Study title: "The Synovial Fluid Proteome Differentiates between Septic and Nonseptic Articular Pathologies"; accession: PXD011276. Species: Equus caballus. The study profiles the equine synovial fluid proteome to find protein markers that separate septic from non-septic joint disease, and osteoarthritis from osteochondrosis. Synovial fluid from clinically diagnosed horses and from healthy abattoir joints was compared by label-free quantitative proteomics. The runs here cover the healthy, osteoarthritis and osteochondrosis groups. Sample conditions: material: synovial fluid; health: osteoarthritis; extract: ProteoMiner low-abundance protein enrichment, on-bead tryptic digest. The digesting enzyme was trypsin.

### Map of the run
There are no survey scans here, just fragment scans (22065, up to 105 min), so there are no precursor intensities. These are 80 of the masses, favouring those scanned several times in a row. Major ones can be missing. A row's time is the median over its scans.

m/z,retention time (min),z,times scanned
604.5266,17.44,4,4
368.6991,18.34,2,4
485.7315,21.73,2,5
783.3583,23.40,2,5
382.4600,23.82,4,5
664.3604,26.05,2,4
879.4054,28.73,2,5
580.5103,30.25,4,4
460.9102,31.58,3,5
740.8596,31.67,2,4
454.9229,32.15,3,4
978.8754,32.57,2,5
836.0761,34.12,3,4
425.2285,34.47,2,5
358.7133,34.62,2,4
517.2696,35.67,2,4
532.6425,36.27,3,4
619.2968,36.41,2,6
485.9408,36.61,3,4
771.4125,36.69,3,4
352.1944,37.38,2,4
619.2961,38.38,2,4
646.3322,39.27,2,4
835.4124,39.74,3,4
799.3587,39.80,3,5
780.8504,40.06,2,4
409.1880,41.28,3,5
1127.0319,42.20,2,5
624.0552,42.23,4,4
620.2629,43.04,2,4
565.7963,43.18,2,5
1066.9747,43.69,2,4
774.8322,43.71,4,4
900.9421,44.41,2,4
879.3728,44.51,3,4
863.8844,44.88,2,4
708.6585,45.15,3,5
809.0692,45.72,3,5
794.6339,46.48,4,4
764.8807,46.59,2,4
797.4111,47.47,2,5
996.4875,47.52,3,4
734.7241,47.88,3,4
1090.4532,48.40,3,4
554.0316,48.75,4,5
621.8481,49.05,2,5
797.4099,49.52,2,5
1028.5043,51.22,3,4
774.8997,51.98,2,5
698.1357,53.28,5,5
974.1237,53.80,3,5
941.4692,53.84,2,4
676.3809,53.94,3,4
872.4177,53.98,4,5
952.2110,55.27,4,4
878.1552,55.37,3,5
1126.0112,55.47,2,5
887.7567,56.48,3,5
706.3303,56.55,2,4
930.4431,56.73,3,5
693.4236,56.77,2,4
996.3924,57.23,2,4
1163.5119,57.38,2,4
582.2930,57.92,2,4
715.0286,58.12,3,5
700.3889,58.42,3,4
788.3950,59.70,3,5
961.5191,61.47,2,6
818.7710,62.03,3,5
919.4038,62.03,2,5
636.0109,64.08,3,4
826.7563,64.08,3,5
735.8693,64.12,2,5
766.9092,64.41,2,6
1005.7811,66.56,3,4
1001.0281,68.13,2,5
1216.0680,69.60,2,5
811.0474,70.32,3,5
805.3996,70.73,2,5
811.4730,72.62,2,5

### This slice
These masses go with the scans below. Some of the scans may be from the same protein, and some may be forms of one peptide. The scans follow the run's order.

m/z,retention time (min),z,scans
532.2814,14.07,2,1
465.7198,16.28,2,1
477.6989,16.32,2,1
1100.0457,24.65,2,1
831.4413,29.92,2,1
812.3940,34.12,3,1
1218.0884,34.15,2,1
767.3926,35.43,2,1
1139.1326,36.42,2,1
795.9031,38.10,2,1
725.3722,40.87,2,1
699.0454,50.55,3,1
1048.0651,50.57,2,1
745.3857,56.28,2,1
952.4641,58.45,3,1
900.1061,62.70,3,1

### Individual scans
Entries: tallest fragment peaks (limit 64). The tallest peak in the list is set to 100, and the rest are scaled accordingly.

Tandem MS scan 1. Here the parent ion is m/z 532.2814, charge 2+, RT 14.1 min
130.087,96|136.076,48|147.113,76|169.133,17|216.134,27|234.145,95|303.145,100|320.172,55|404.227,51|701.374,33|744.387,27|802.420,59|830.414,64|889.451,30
Possible identities: {"YRPVAGGESK": "90%"}
Protein: Collagen alpha-1(XII) chain (COL12A1, A0A3Q2HPX3)
Peak identities: y(1)-NH3 at 130.087, Y immonium at 136.076, y(1) at 147.113, y(2)-H2O at 216.134, y(2) at 234.145, b(2)-NH3 at 303.145, b(2) at 320.172, b(7) at 701.374, y(8) at 744.387, a(8) at 802.420, b(8) at 830.414

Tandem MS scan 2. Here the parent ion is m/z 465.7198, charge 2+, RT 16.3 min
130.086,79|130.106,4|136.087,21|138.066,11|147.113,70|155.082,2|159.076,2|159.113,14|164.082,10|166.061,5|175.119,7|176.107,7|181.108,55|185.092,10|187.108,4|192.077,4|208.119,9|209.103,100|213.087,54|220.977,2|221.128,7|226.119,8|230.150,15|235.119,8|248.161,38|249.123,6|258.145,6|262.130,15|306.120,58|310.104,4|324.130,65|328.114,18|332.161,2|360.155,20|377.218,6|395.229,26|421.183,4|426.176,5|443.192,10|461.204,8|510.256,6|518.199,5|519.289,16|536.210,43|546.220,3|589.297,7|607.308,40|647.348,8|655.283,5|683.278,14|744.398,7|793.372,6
Possible identities: {"HADPDFTK": "99%"}
Protein: Inter-alpha-trypsin inhibitor heavy chain 2 (ITIH2, F7DAF6)
Peak identities: y(1)-NH3 at 130.086, y(1) at 147.113, a(2) at 181.108, int DP-CO at 185.092, b(2) at 209.103, int DP at 213.087, int FT-CO at 221.128, y(2)-H2O at 230.150, y(2) at 248.161, int FT at 249.123, b(3)-H2O at 306.120, b(3) at 324.130, int DPD at 328.114, int PDF at 360.155, y(3)-H2O at 377.218, y(3) at 395.229, b(4) at 421.183, int PDFT at 461.204, y(4) at 510.256, b(5)-H2O at 518.199, b(5) at 536.210, y(5)-H2O at 589.297, y(5) at 607.308, a(6) at 655.283, b(6) at 683.278, y(7) at 793.372

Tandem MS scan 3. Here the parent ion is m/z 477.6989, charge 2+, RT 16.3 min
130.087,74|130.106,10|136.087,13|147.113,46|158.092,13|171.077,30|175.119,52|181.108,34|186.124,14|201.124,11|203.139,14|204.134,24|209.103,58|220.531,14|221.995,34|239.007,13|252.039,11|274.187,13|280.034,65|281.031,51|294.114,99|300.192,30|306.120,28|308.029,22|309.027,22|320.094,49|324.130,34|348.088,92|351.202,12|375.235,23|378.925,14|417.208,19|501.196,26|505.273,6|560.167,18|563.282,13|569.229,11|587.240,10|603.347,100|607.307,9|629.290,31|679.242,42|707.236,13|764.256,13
Relative to scan 2, the neutral mass is about 23.96 Da heavier. The peaks in common include that scan's b(2), y(1) and y(5). Shifted by that mass: that scan's b(3) to 348.088, b(5) to 560.167, b(6) to 707.236.
Possible identities: {"HADPDFTK with an aluminium ion in place of three protons (+23.958 Da); the site is not settled": "90%"}
Protein: Inter-alpha-trypsin inhibitor heavy chain 2 (ITIH2, F7DAF6)
Peak identities: y(1)-NH3 at 130.087, y(1) at 147.113, a(2) at 181.108, b(2) at 209.103, a(3) at 320.094, b(3) at 348.088, b(5) at 560.167, y(5) at 607.307, a(6) at 679.242, b(6) at 707.236

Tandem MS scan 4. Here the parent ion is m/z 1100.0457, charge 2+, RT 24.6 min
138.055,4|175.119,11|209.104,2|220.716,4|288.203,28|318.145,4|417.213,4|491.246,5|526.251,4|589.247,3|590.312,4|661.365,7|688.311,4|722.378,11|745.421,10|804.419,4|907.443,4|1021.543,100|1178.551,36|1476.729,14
Possible identities: unknown

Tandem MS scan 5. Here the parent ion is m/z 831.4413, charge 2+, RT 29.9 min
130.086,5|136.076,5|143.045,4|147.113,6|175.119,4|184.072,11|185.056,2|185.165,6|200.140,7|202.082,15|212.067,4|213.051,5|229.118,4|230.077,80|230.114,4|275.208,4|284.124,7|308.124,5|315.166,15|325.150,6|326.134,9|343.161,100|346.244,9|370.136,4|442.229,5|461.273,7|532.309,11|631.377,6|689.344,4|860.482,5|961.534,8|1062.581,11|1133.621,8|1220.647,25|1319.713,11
Possible identities: {"NDLVSATTTQVADAKK": "99%"}
Protein: Inter-alpha-trypsin inhibitor heavy chain 2 (ITIH2, F7DAF6)
Peak identities: y(1)-NH3 at 130.086, y(1) at 147.113, int AK at 200.140, a(2) at 202.082, b(2)-H2O at 212.067, b(2)-NH3 at 213.051, int DL at 229.118, b(2) at 230.077, int TQ at 230.114, y(2) at 275.208, a(3) at 315.166, b(3)-H2O at 325.150, b(3)-NH3 at 326.134, b(3) at 343.161, y(3) at 346.244, b(4) at 442.229, y(4) at 461.273, y(5) at 532.309, y(6) at 631.377, y(8) at 860.482, y(9) at 961.534, y(10) at 1062.581, y(11) at 1133.621, y(12) at 1220.647, y(13) at 1319.713

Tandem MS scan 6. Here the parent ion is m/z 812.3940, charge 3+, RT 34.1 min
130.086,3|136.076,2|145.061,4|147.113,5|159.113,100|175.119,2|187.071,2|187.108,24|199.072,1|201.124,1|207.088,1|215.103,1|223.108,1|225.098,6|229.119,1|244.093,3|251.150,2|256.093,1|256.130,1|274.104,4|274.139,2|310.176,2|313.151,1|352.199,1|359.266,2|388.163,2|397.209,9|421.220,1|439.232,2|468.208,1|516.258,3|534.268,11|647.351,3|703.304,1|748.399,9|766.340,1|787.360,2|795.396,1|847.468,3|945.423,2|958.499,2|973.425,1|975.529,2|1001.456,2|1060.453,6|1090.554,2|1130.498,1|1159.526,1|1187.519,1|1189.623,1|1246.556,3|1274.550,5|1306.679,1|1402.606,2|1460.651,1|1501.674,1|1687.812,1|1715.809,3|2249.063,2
Possible identities: {"SVSGESGERLEDVDQVTLHSYK": "99%"}
Protein: Inter-alpha-trypsin inhibitor heavy chain 2 (ITIH2, F7DAF6)
Peak identities: y(1)-NH3 at 130.086, Y immonium at 136.076, int SG at 145.061, y(1) at 147.113, a(2) at 159.113, int GE at 187.071, b(2) at 187.108, int VT at 201.124, int HS-H2O at 207.088, int DV at 215.103, int HS at 225.098, int DQ at 244.093, int LH at 251.150, int SGE-H2O at 256.093, b(3)-H2O at 256.130, int SGE at 274.104, b(3) at 274.139, y(2) at 310.176, b(4)-H2O at 313.151, int TLH at 352.199, int HSY at 388.163, y(3) at 397.209, int TLHS at 439.232, y(4)-H2O at 516.258, y(4) at 534.268, y(5) at 647.351, y(6) at 748.399, y(7) at 847.468, y(8)-NH3 at 958.499, y(8) at 975.529, y(9) at 1090.554, y(10) at 1189.623, b(12) at 1246.556, b(14) at 1460.651, y(20) at 2249.063

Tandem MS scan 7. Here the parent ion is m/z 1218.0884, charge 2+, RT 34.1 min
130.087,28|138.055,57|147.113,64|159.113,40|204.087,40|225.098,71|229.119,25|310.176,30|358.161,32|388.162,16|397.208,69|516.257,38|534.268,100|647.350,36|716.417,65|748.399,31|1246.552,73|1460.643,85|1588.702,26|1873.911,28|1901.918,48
The same neutral mass as scan 6, at another charge and at about the same time. Shared peaks include scan 6's b(12), b(14), y(1), y(2), y(3), y(4), y(5) and y(6).
Possible identities: {"SVSGESGERLEDVDQVTLHSYK": "90%"}
Protein: Inter-alpha-trypsin inhibitor heavy chain 2 (ITIH2, F7DAF6)
Peak identities: y(1)-NH3 at 130.087, y(1) at 147.113, a(2) at 159.113, int HS at 225.098, y(2) at 310.176, int LED at 358.161, int HSY at 388.162, y(3) at 397.208, y(4)-H2O at 516.257, y(4) at 534.268, y(5) at 647.350, y(6) at 748.399, b(12) at 1246.552, b(14) at 1460.643, b(15) at 1588.702, a(18) at 1873.911, b(18) at 1901.918

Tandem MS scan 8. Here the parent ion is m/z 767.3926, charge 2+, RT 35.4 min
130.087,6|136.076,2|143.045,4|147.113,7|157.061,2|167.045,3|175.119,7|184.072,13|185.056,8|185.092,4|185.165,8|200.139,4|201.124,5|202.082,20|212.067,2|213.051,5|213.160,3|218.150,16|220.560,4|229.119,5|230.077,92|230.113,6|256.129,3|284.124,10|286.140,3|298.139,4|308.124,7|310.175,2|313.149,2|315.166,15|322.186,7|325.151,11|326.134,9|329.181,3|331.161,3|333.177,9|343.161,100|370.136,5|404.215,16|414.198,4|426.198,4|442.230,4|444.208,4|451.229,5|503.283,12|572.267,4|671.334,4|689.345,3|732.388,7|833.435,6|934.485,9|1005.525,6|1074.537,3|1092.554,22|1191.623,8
Relative to scan 5, the neutral mass is about 128.10 Da lighter. The peaks in common include that scan's b(2), b(3), b(4) and y(1). Moved by the same mass: scan 5's y(3) to 218.150 (y(2) here), y(4) to 333.177 (y(3) here), y(5) to 404.215 (y(4) here), y(6) to 503.283 (y(5) here), y(8) to 732.388 (y(7) here).
Possible identities: {"NDLVSATTTQVADAK": "99%"}
Protein: Inter-alpha-trypsin inhibitor heavy chain 2 (ITIH2, F7DAF6)
Peak identities: y(1)-NH3 at 130.087, y(1) at 147.113, int LV-CO at 185.165, y(2)-H2O at 200.139, y(2)-NH3 at 201.124, a(2) at 202.082, b(2)-H2O at 212.067, b(2)-NH3 at 213.051, int LV at 213.160, y(2) at 218.150, int DL at 229.119, b(2) at 230.077, int TQ at 230.113, int VAD at 286.140, int TTQ-H2O at 313.149, a(3) at 315.166, b(3)-H2O at 325.151, b(3)-NH3 at 326.134, int TQV at 329.181, int TTQ at 331.161, y(3) at 333.177, b(3) at 343.161, y(4) at 404.215, int QVAD at 414.198, b(4) at 442.230, y(5) at 503.283, y(7) at 732.388, y(8) at 833.435, y(9) at 934.485, y(10) at 1005.525, y(11)-H2O at 1074.537, y(11) at 1092.554, y(12) at 1191.623

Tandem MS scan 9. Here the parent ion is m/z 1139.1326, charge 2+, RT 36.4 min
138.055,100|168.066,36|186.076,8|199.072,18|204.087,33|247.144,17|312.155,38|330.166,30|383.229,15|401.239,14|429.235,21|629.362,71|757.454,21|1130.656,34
Possible identities: {"ESLVFVQTDKPIYKPGQTVK": "90%"}
Protein: Alpha-2-macroglobulin (A2M, F6RI47)
Peak identities: b(2)-H2O at 199.072, int VF at 247.144, b(3)-H2O at 312.155, b(3) at 330.166, a(4) at 401.239, b(4) at 429.235, y(6) at 629.362, y(7) at 757.454, y(10) at 1130.656

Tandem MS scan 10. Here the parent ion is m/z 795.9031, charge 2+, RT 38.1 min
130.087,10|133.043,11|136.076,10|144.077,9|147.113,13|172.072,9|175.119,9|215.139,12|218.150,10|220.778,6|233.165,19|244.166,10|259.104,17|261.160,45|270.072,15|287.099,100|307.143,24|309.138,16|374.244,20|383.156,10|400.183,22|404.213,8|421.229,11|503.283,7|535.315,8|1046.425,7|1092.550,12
Compared with scan 8, this peptide measures about 57.02 Da heavier. Shared peaks include scan 8's y(1), y(2), y(4), y(5) and y(11). Moved by the same mass: that scan's b(2) to 287.099, b(3) to 400.183.
Possible identities: {"(+57.02)-NDLVSATTTQVADAK": "80%"}
Protein: Inter-alpha-trypsin inhibitor heavy chain 2 (ITIH2, F7DAF6), if the peptide is right
Peak identities: y(1)-NH3 at 130.087, a(1) at 144.077, y(1) at 147.113, b(1) at 172.072, y(2) at 218.150, a(2) at 259.104, b(2)-NH3 at 270.072, b(2) at 287.099, b(3)-NH3 at 383.156, b(3) at 400.183, y(4) at 404.213, y(5) at 503.283, y(11) at 1092.550

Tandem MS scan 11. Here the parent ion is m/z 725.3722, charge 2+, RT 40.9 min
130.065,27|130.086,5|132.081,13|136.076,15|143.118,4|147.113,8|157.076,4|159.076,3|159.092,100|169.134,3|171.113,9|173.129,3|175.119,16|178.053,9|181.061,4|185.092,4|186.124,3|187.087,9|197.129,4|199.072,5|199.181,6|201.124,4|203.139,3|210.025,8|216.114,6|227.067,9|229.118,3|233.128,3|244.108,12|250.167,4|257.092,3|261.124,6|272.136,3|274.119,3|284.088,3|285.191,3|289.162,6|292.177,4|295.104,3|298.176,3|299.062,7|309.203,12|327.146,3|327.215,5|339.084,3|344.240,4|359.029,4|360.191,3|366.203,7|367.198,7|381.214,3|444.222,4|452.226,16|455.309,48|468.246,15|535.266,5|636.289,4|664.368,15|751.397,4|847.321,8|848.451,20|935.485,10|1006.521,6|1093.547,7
Possible identities: {"LGWSASPSPVTGYK": "99%"}
Protein: Collagen alpha-1(XII) chain (COL12A1, A0A3Q2HPX3)
Peak identities: y(1)-NH3 at 130.086, Y immonium at 136.076, a(2) at 143.118, y(1) at 147.113, int SA at 159.076, W immonium at 159.092, int PV-CO at 169.134, b(2) at 171.113, int VT-CO at 173.129, int SP at 185.092, int PV at 197.129, int VT at 201.124, int GW-CO at 216.114, int GW at 244.108, int WS at 274.119, int PVT at 298.176, y(3) at 367.198, int PSPV at 381.214, b(4) at 444.222, y(4) at 468.246, y(6) at 664.368, y(7) at 751.397, y(8) at 848.451, y(9) at 935.485, y(10) at 1006.521, y(11) at 1093.547

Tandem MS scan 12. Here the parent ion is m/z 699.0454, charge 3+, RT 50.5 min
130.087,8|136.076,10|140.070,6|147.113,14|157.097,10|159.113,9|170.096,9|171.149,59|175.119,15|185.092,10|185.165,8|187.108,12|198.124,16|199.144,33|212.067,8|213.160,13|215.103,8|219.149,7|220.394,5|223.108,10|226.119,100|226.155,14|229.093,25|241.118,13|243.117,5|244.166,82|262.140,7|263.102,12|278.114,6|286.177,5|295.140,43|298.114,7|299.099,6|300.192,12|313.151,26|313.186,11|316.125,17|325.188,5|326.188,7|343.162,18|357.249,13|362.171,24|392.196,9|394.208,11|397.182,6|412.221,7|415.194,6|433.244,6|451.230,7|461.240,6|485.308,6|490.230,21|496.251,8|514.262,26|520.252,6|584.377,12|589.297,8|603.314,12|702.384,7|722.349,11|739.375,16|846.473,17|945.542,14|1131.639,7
Possible identities: {"VVNNSPQPQSVVFDVQIPK": "99%"}
Protein: Inter-alpha-trypsin inhibitor heavy chain 2 (ITIH2, F7DAF6)
Peak identities: y(1)-NH3 at 130.087, y(1) at 147.113, a(2) at 171.149, b(2) at 199.144, y(2)-H2O at 226.155, y(2) at 244.166, int SVV at 286.177, int SPQ-H2O at 295.140, int NNS-H2O at 298.114, int SPQ at 313.151, b(3) at 313.186, int NNS at 316.125, int DVQ at 343.162, y(3) at 357.249, int VFD at 362.171, int PQSV at 412.221, int VNNS at 415.194, int SVVF at 433.244, int PQPQ at 451.230, int VVFD at 461.240, y(4) at 485.308, int FDVQ at 490.230, b(5)-H2O at 496.251, b(5) at 514.262, y(5) at 584.377, b(7)-NH3 at 722.349, b(7) at 739.375, y(7) at 846.473, y(8) at 945.542, y(10) at 1131.639

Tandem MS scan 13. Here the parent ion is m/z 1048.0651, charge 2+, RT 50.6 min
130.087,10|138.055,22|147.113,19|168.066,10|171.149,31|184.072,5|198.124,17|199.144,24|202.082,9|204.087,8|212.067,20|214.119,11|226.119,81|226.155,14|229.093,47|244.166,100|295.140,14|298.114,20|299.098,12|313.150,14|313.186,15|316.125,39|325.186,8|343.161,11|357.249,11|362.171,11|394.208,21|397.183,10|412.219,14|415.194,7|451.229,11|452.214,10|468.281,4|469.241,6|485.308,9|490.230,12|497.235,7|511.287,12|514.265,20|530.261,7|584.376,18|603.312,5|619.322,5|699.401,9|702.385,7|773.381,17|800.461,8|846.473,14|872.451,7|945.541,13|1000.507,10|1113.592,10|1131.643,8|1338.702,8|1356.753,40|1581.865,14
The same neutral mass as scan 12, at another charge and at about the same time. Recurring here: scan 12's y(1), y(2), y(3), y(4), y(5), y(7), y(8) and y(10).
Possible identities: {"VVNNSPQPQSVVFDVQIPK": "99%"}
Protein: Inter-alpha-trypsin inhibitor heavy chain 2 (ITIH2, F7DAF6)
Peak identities: y(1)-NH3 at 130.087, y(1) at 147.113, a(2) at 171.149, b(2) at 199.144, y(2)-H2O at 226.155, y(2) at 244.166, int SPQ-H2O at 295.140, int NNS-H2O at 298.114, int SPQ at 313.150, b(3) at 313.186, int NNS at 316.125, int DVQ at 343.161, y(3) at 357.249, int VFD at 362.171, int PQSV at 412.219, int VNNS at 415.194, int PQPQ at 451.229, y(4)-NH3 at 468.281, y(4) at 485.308, int FDVQ at 490.230, b(5)-NH3 at 497.235, int PQSVV at 511.287, b(5) at 514.265, y(5) at 584.376, y(6) at 699.401, y(7) at 846.473, y(8) at 945.541, y(10) at 1131.643, y(12) at 1356.753, y(14) at 1581.865

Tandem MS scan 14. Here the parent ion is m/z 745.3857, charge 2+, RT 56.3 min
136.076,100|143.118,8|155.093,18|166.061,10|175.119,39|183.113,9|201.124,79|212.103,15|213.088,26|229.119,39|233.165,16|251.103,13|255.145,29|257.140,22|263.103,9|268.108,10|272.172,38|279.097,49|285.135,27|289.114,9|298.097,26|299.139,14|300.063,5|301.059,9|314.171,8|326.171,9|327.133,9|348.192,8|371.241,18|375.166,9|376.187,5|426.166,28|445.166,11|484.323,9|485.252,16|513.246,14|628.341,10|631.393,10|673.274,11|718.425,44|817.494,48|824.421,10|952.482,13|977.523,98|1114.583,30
Possible identities: {"DLFHC(+57.02)VSFIVPR": "99%"}
Protein: Alpha-2-macroglobulin (A2M, F6RI47)
Peak identities: y(1) at 175.119, a(2) at 201.124, b(2) at 229.119, y(2)-NH3 at 255.145, int FH-CO at 257.140, y(2) at 272.172, int FH at 285.135, int HC(+57.02) at 298.097, a(3) at 348.192, y(3) at 371.241, b(3) at 376.187, int FHC(+57.02) at 445.166, y(4) at 484.323, a(4) at 485.252, b(4) at 513.246, y(5) at 631.393, b(5) at 673.274, y(6) at 718.425, y(7) at 817.494, y(8) at 977.523, y(9) at 1114.583

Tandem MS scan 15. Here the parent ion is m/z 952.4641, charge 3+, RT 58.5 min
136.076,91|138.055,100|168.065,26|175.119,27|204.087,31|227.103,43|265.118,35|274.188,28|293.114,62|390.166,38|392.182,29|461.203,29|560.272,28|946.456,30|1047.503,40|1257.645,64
Possible identities: {"YEVSVVPEYFSGPGSPLTGNAATEEVR": "90%"}
Protein: Collagen alpha-1(XII) chain (COL12A1, A0A3Q2HPX3)
Peak identities: Y immonium at 136.076, y(1) at 175.119, int PE at 227.103, a(2) at 265.118, y(2) at 274.188, b(2) at 293.114, int PEY at 390.166, b(3) at 392.182, b(4)-H2O at 461.203, b(5)-H2O at 560.272, y(9) at 946.456, y(10) at 1047.503, y(12) at 1257.645

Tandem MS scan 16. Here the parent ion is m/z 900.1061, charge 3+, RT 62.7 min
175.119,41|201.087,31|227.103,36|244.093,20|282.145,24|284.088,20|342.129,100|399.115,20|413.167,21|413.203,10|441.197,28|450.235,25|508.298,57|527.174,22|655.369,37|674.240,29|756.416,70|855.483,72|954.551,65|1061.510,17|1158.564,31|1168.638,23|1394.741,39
Possible identities: {"EGDDQFLEVAEAPEDVVVTFPVHR": "90%"}
Protein: Alpha-1-B glycoprotein (A1BG, F6VJR6)
Peak identities: y(1) at 175.119, int AE at 201.087, int PE at 227.103, int DQ at 244.093, b(3)-H2O at 284.088, int PED at 342.129, b(4)-H2O at 399.115, int APED at 413.167, int PEDV at 441.197, y(4) at 508.298, b(5)-H2O at 527.174, y(5) at 655.369, b(6)-H2O at 674.240, y(6) at 756.416, y(7) at 855.483, y(8) at 954.551, y(10) at 1168.638, y(12) at 1394.741

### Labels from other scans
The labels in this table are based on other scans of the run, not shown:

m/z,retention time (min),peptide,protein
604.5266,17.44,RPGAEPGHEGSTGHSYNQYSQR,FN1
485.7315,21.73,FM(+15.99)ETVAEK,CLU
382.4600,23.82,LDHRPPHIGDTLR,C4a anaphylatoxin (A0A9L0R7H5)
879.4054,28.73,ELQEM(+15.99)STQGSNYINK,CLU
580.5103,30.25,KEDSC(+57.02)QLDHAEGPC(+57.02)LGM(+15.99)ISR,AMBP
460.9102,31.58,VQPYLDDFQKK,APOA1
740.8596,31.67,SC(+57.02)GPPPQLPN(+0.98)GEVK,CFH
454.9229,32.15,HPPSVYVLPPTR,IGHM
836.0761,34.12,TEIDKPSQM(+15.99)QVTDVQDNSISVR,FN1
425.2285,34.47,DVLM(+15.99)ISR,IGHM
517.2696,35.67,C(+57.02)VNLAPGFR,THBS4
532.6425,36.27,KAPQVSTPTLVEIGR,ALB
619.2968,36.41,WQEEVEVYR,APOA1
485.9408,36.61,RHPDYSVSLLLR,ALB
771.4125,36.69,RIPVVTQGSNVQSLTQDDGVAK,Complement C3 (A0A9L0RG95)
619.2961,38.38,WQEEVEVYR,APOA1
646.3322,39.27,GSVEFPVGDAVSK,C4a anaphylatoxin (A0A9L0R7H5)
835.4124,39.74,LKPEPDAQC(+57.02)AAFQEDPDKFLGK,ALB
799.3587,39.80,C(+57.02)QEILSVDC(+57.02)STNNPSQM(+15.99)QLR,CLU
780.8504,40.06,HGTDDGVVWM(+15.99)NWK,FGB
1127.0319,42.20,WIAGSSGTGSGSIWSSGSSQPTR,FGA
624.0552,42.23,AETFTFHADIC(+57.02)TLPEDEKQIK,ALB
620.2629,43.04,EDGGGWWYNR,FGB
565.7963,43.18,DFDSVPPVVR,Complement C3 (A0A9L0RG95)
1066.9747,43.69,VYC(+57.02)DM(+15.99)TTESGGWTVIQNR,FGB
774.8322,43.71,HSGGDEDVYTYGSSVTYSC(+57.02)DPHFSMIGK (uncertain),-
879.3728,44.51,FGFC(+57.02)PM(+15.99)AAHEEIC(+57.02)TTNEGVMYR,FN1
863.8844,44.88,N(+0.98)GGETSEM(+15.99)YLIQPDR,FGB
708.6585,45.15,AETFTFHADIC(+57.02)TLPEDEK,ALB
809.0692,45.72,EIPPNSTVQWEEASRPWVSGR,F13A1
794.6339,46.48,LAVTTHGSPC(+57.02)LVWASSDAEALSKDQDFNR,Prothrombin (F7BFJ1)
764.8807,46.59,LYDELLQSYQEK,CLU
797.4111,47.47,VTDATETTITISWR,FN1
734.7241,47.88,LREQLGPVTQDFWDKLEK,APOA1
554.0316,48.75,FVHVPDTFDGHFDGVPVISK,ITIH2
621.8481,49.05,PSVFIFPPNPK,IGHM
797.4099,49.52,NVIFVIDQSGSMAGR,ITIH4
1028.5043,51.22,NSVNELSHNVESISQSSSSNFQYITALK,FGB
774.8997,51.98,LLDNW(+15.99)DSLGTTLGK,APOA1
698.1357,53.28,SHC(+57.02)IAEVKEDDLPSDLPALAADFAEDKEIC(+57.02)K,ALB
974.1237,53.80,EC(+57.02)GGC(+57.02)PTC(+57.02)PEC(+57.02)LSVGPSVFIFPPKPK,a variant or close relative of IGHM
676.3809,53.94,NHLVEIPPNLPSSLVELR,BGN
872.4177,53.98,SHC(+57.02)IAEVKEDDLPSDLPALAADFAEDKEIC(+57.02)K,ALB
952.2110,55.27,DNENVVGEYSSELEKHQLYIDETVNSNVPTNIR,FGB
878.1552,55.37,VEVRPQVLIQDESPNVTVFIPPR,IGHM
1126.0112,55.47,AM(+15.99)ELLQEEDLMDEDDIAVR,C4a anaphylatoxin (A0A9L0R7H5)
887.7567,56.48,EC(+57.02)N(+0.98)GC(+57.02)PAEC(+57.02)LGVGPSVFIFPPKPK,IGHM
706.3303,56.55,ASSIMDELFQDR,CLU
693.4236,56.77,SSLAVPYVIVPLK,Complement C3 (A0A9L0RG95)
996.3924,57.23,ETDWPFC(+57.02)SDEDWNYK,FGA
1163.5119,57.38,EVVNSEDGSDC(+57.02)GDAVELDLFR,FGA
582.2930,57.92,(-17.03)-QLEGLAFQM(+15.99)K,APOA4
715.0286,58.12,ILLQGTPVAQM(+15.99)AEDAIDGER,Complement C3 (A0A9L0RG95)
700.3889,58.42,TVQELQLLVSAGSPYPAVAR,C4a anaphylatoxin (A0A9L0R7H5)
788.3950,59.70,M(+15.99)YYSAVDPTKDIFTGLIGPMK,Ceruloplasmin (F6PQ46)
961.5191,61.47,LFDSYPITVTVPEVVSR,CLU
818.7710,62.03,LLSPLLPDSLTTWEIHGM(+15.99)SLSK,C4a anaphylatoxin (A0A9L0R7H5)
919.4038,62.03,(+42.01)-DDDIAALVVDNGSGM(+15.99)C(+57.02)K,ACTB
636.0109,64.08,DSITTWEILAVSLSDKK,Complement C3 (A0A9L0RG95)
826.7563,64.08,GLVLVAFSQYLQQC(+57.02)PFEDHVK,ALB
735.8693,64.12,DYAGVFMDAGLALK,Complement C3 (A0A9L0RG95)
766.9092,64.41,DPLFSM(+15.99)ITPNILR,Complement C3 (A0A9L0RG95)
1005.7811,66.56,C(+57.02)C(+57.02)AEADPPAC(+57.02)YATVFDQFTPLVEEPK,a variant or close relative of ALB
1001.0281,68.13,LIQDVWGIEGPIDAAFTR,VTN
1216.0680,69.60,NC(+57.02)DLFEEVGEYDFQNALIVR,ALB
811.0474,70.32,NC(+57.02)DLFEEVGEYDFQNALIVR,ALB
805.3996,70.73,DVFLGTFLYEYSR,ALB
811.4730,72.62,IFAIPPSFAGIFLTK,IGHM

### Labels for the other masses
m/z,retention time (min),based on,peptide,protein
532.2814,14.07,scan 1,YRPVAGGESK,COL12A1
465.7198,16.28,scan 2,HADPDFTK,ITIH2
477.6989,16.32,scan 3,"HADPDFTK, carrying an aluminium ion in place of three protons (+23.958 Da) at an undetermined site",ITIH2
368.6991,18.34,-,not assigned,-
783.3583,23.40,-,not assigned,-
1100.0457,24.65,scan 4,not assigned,-
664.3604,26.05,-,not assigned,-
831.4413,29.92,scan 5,NDLVSATTTQVADAKK,ITIH2
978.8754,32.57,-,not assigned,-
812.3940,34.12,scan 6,SVSGESGERLEDVDQVTLHSYK,ITIH2
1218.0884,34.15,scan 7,SVSGESGERLEDVDQVTLHSYK,ITIH2
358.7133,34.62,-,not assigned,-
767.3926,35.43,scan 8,NDLVSATTTQVADAK,ITIH2
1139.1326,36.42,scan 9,ESLVFVQTDKPIYKPGQTVK,A2M
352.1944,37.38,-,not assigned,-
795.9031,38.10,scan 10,(+57.02)-NDLVSATTTQVADAK (uncertain),"ITIH2, if the peptide is right"
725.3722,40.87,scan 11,LGWSASPSPVTGYK,COL12A1
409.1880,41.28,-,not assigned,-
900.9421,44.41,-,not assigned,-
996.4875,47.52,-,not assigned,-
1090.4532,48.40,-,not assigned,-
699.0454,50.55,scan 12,VVNNSPQPQSVVFDVQIPK,ITIH2
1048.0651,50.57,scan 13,VVNNSPQPQSVVFDVQIPK,ITIH2
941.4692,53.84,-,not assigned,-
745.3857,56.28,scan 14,DLFHC(+57.02)VSFIVPR,A2M
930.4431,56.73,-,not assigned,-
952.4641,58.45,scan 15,YEVSVVPEYFSGPGSPLTGNAATEEVR,COL12A1
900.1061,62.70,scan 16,EGDDQFLEVAEAPEDVVVTFPVHR,A1BG

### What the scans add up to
- Scans 1, 11 and 15: 3 peptides of Collagen alpha-1(XII) chain (COL12A1, A0A3Q2HPX3). These scans cover residues 352-365, 757-766 and 788-814 of its 3120 residues.
- Scans 2, 3, 5, 6, 7, 8, 12 and 13: 5 peptides of Inter-alpha-trypsin inhibitor heavy chain 2 (ITIH2, F7DAF6). These scans cover residues 55-76, 94-112, 360-375 and 574-581 of its 946 residues. Scan 10 may belong here too.
- Scans 9 and 14: 2 peptides of Alpha-2-macroglobulin (A2M, F6RI47). These scans cover residues 82-93 and 126-145 of its 1476 residues.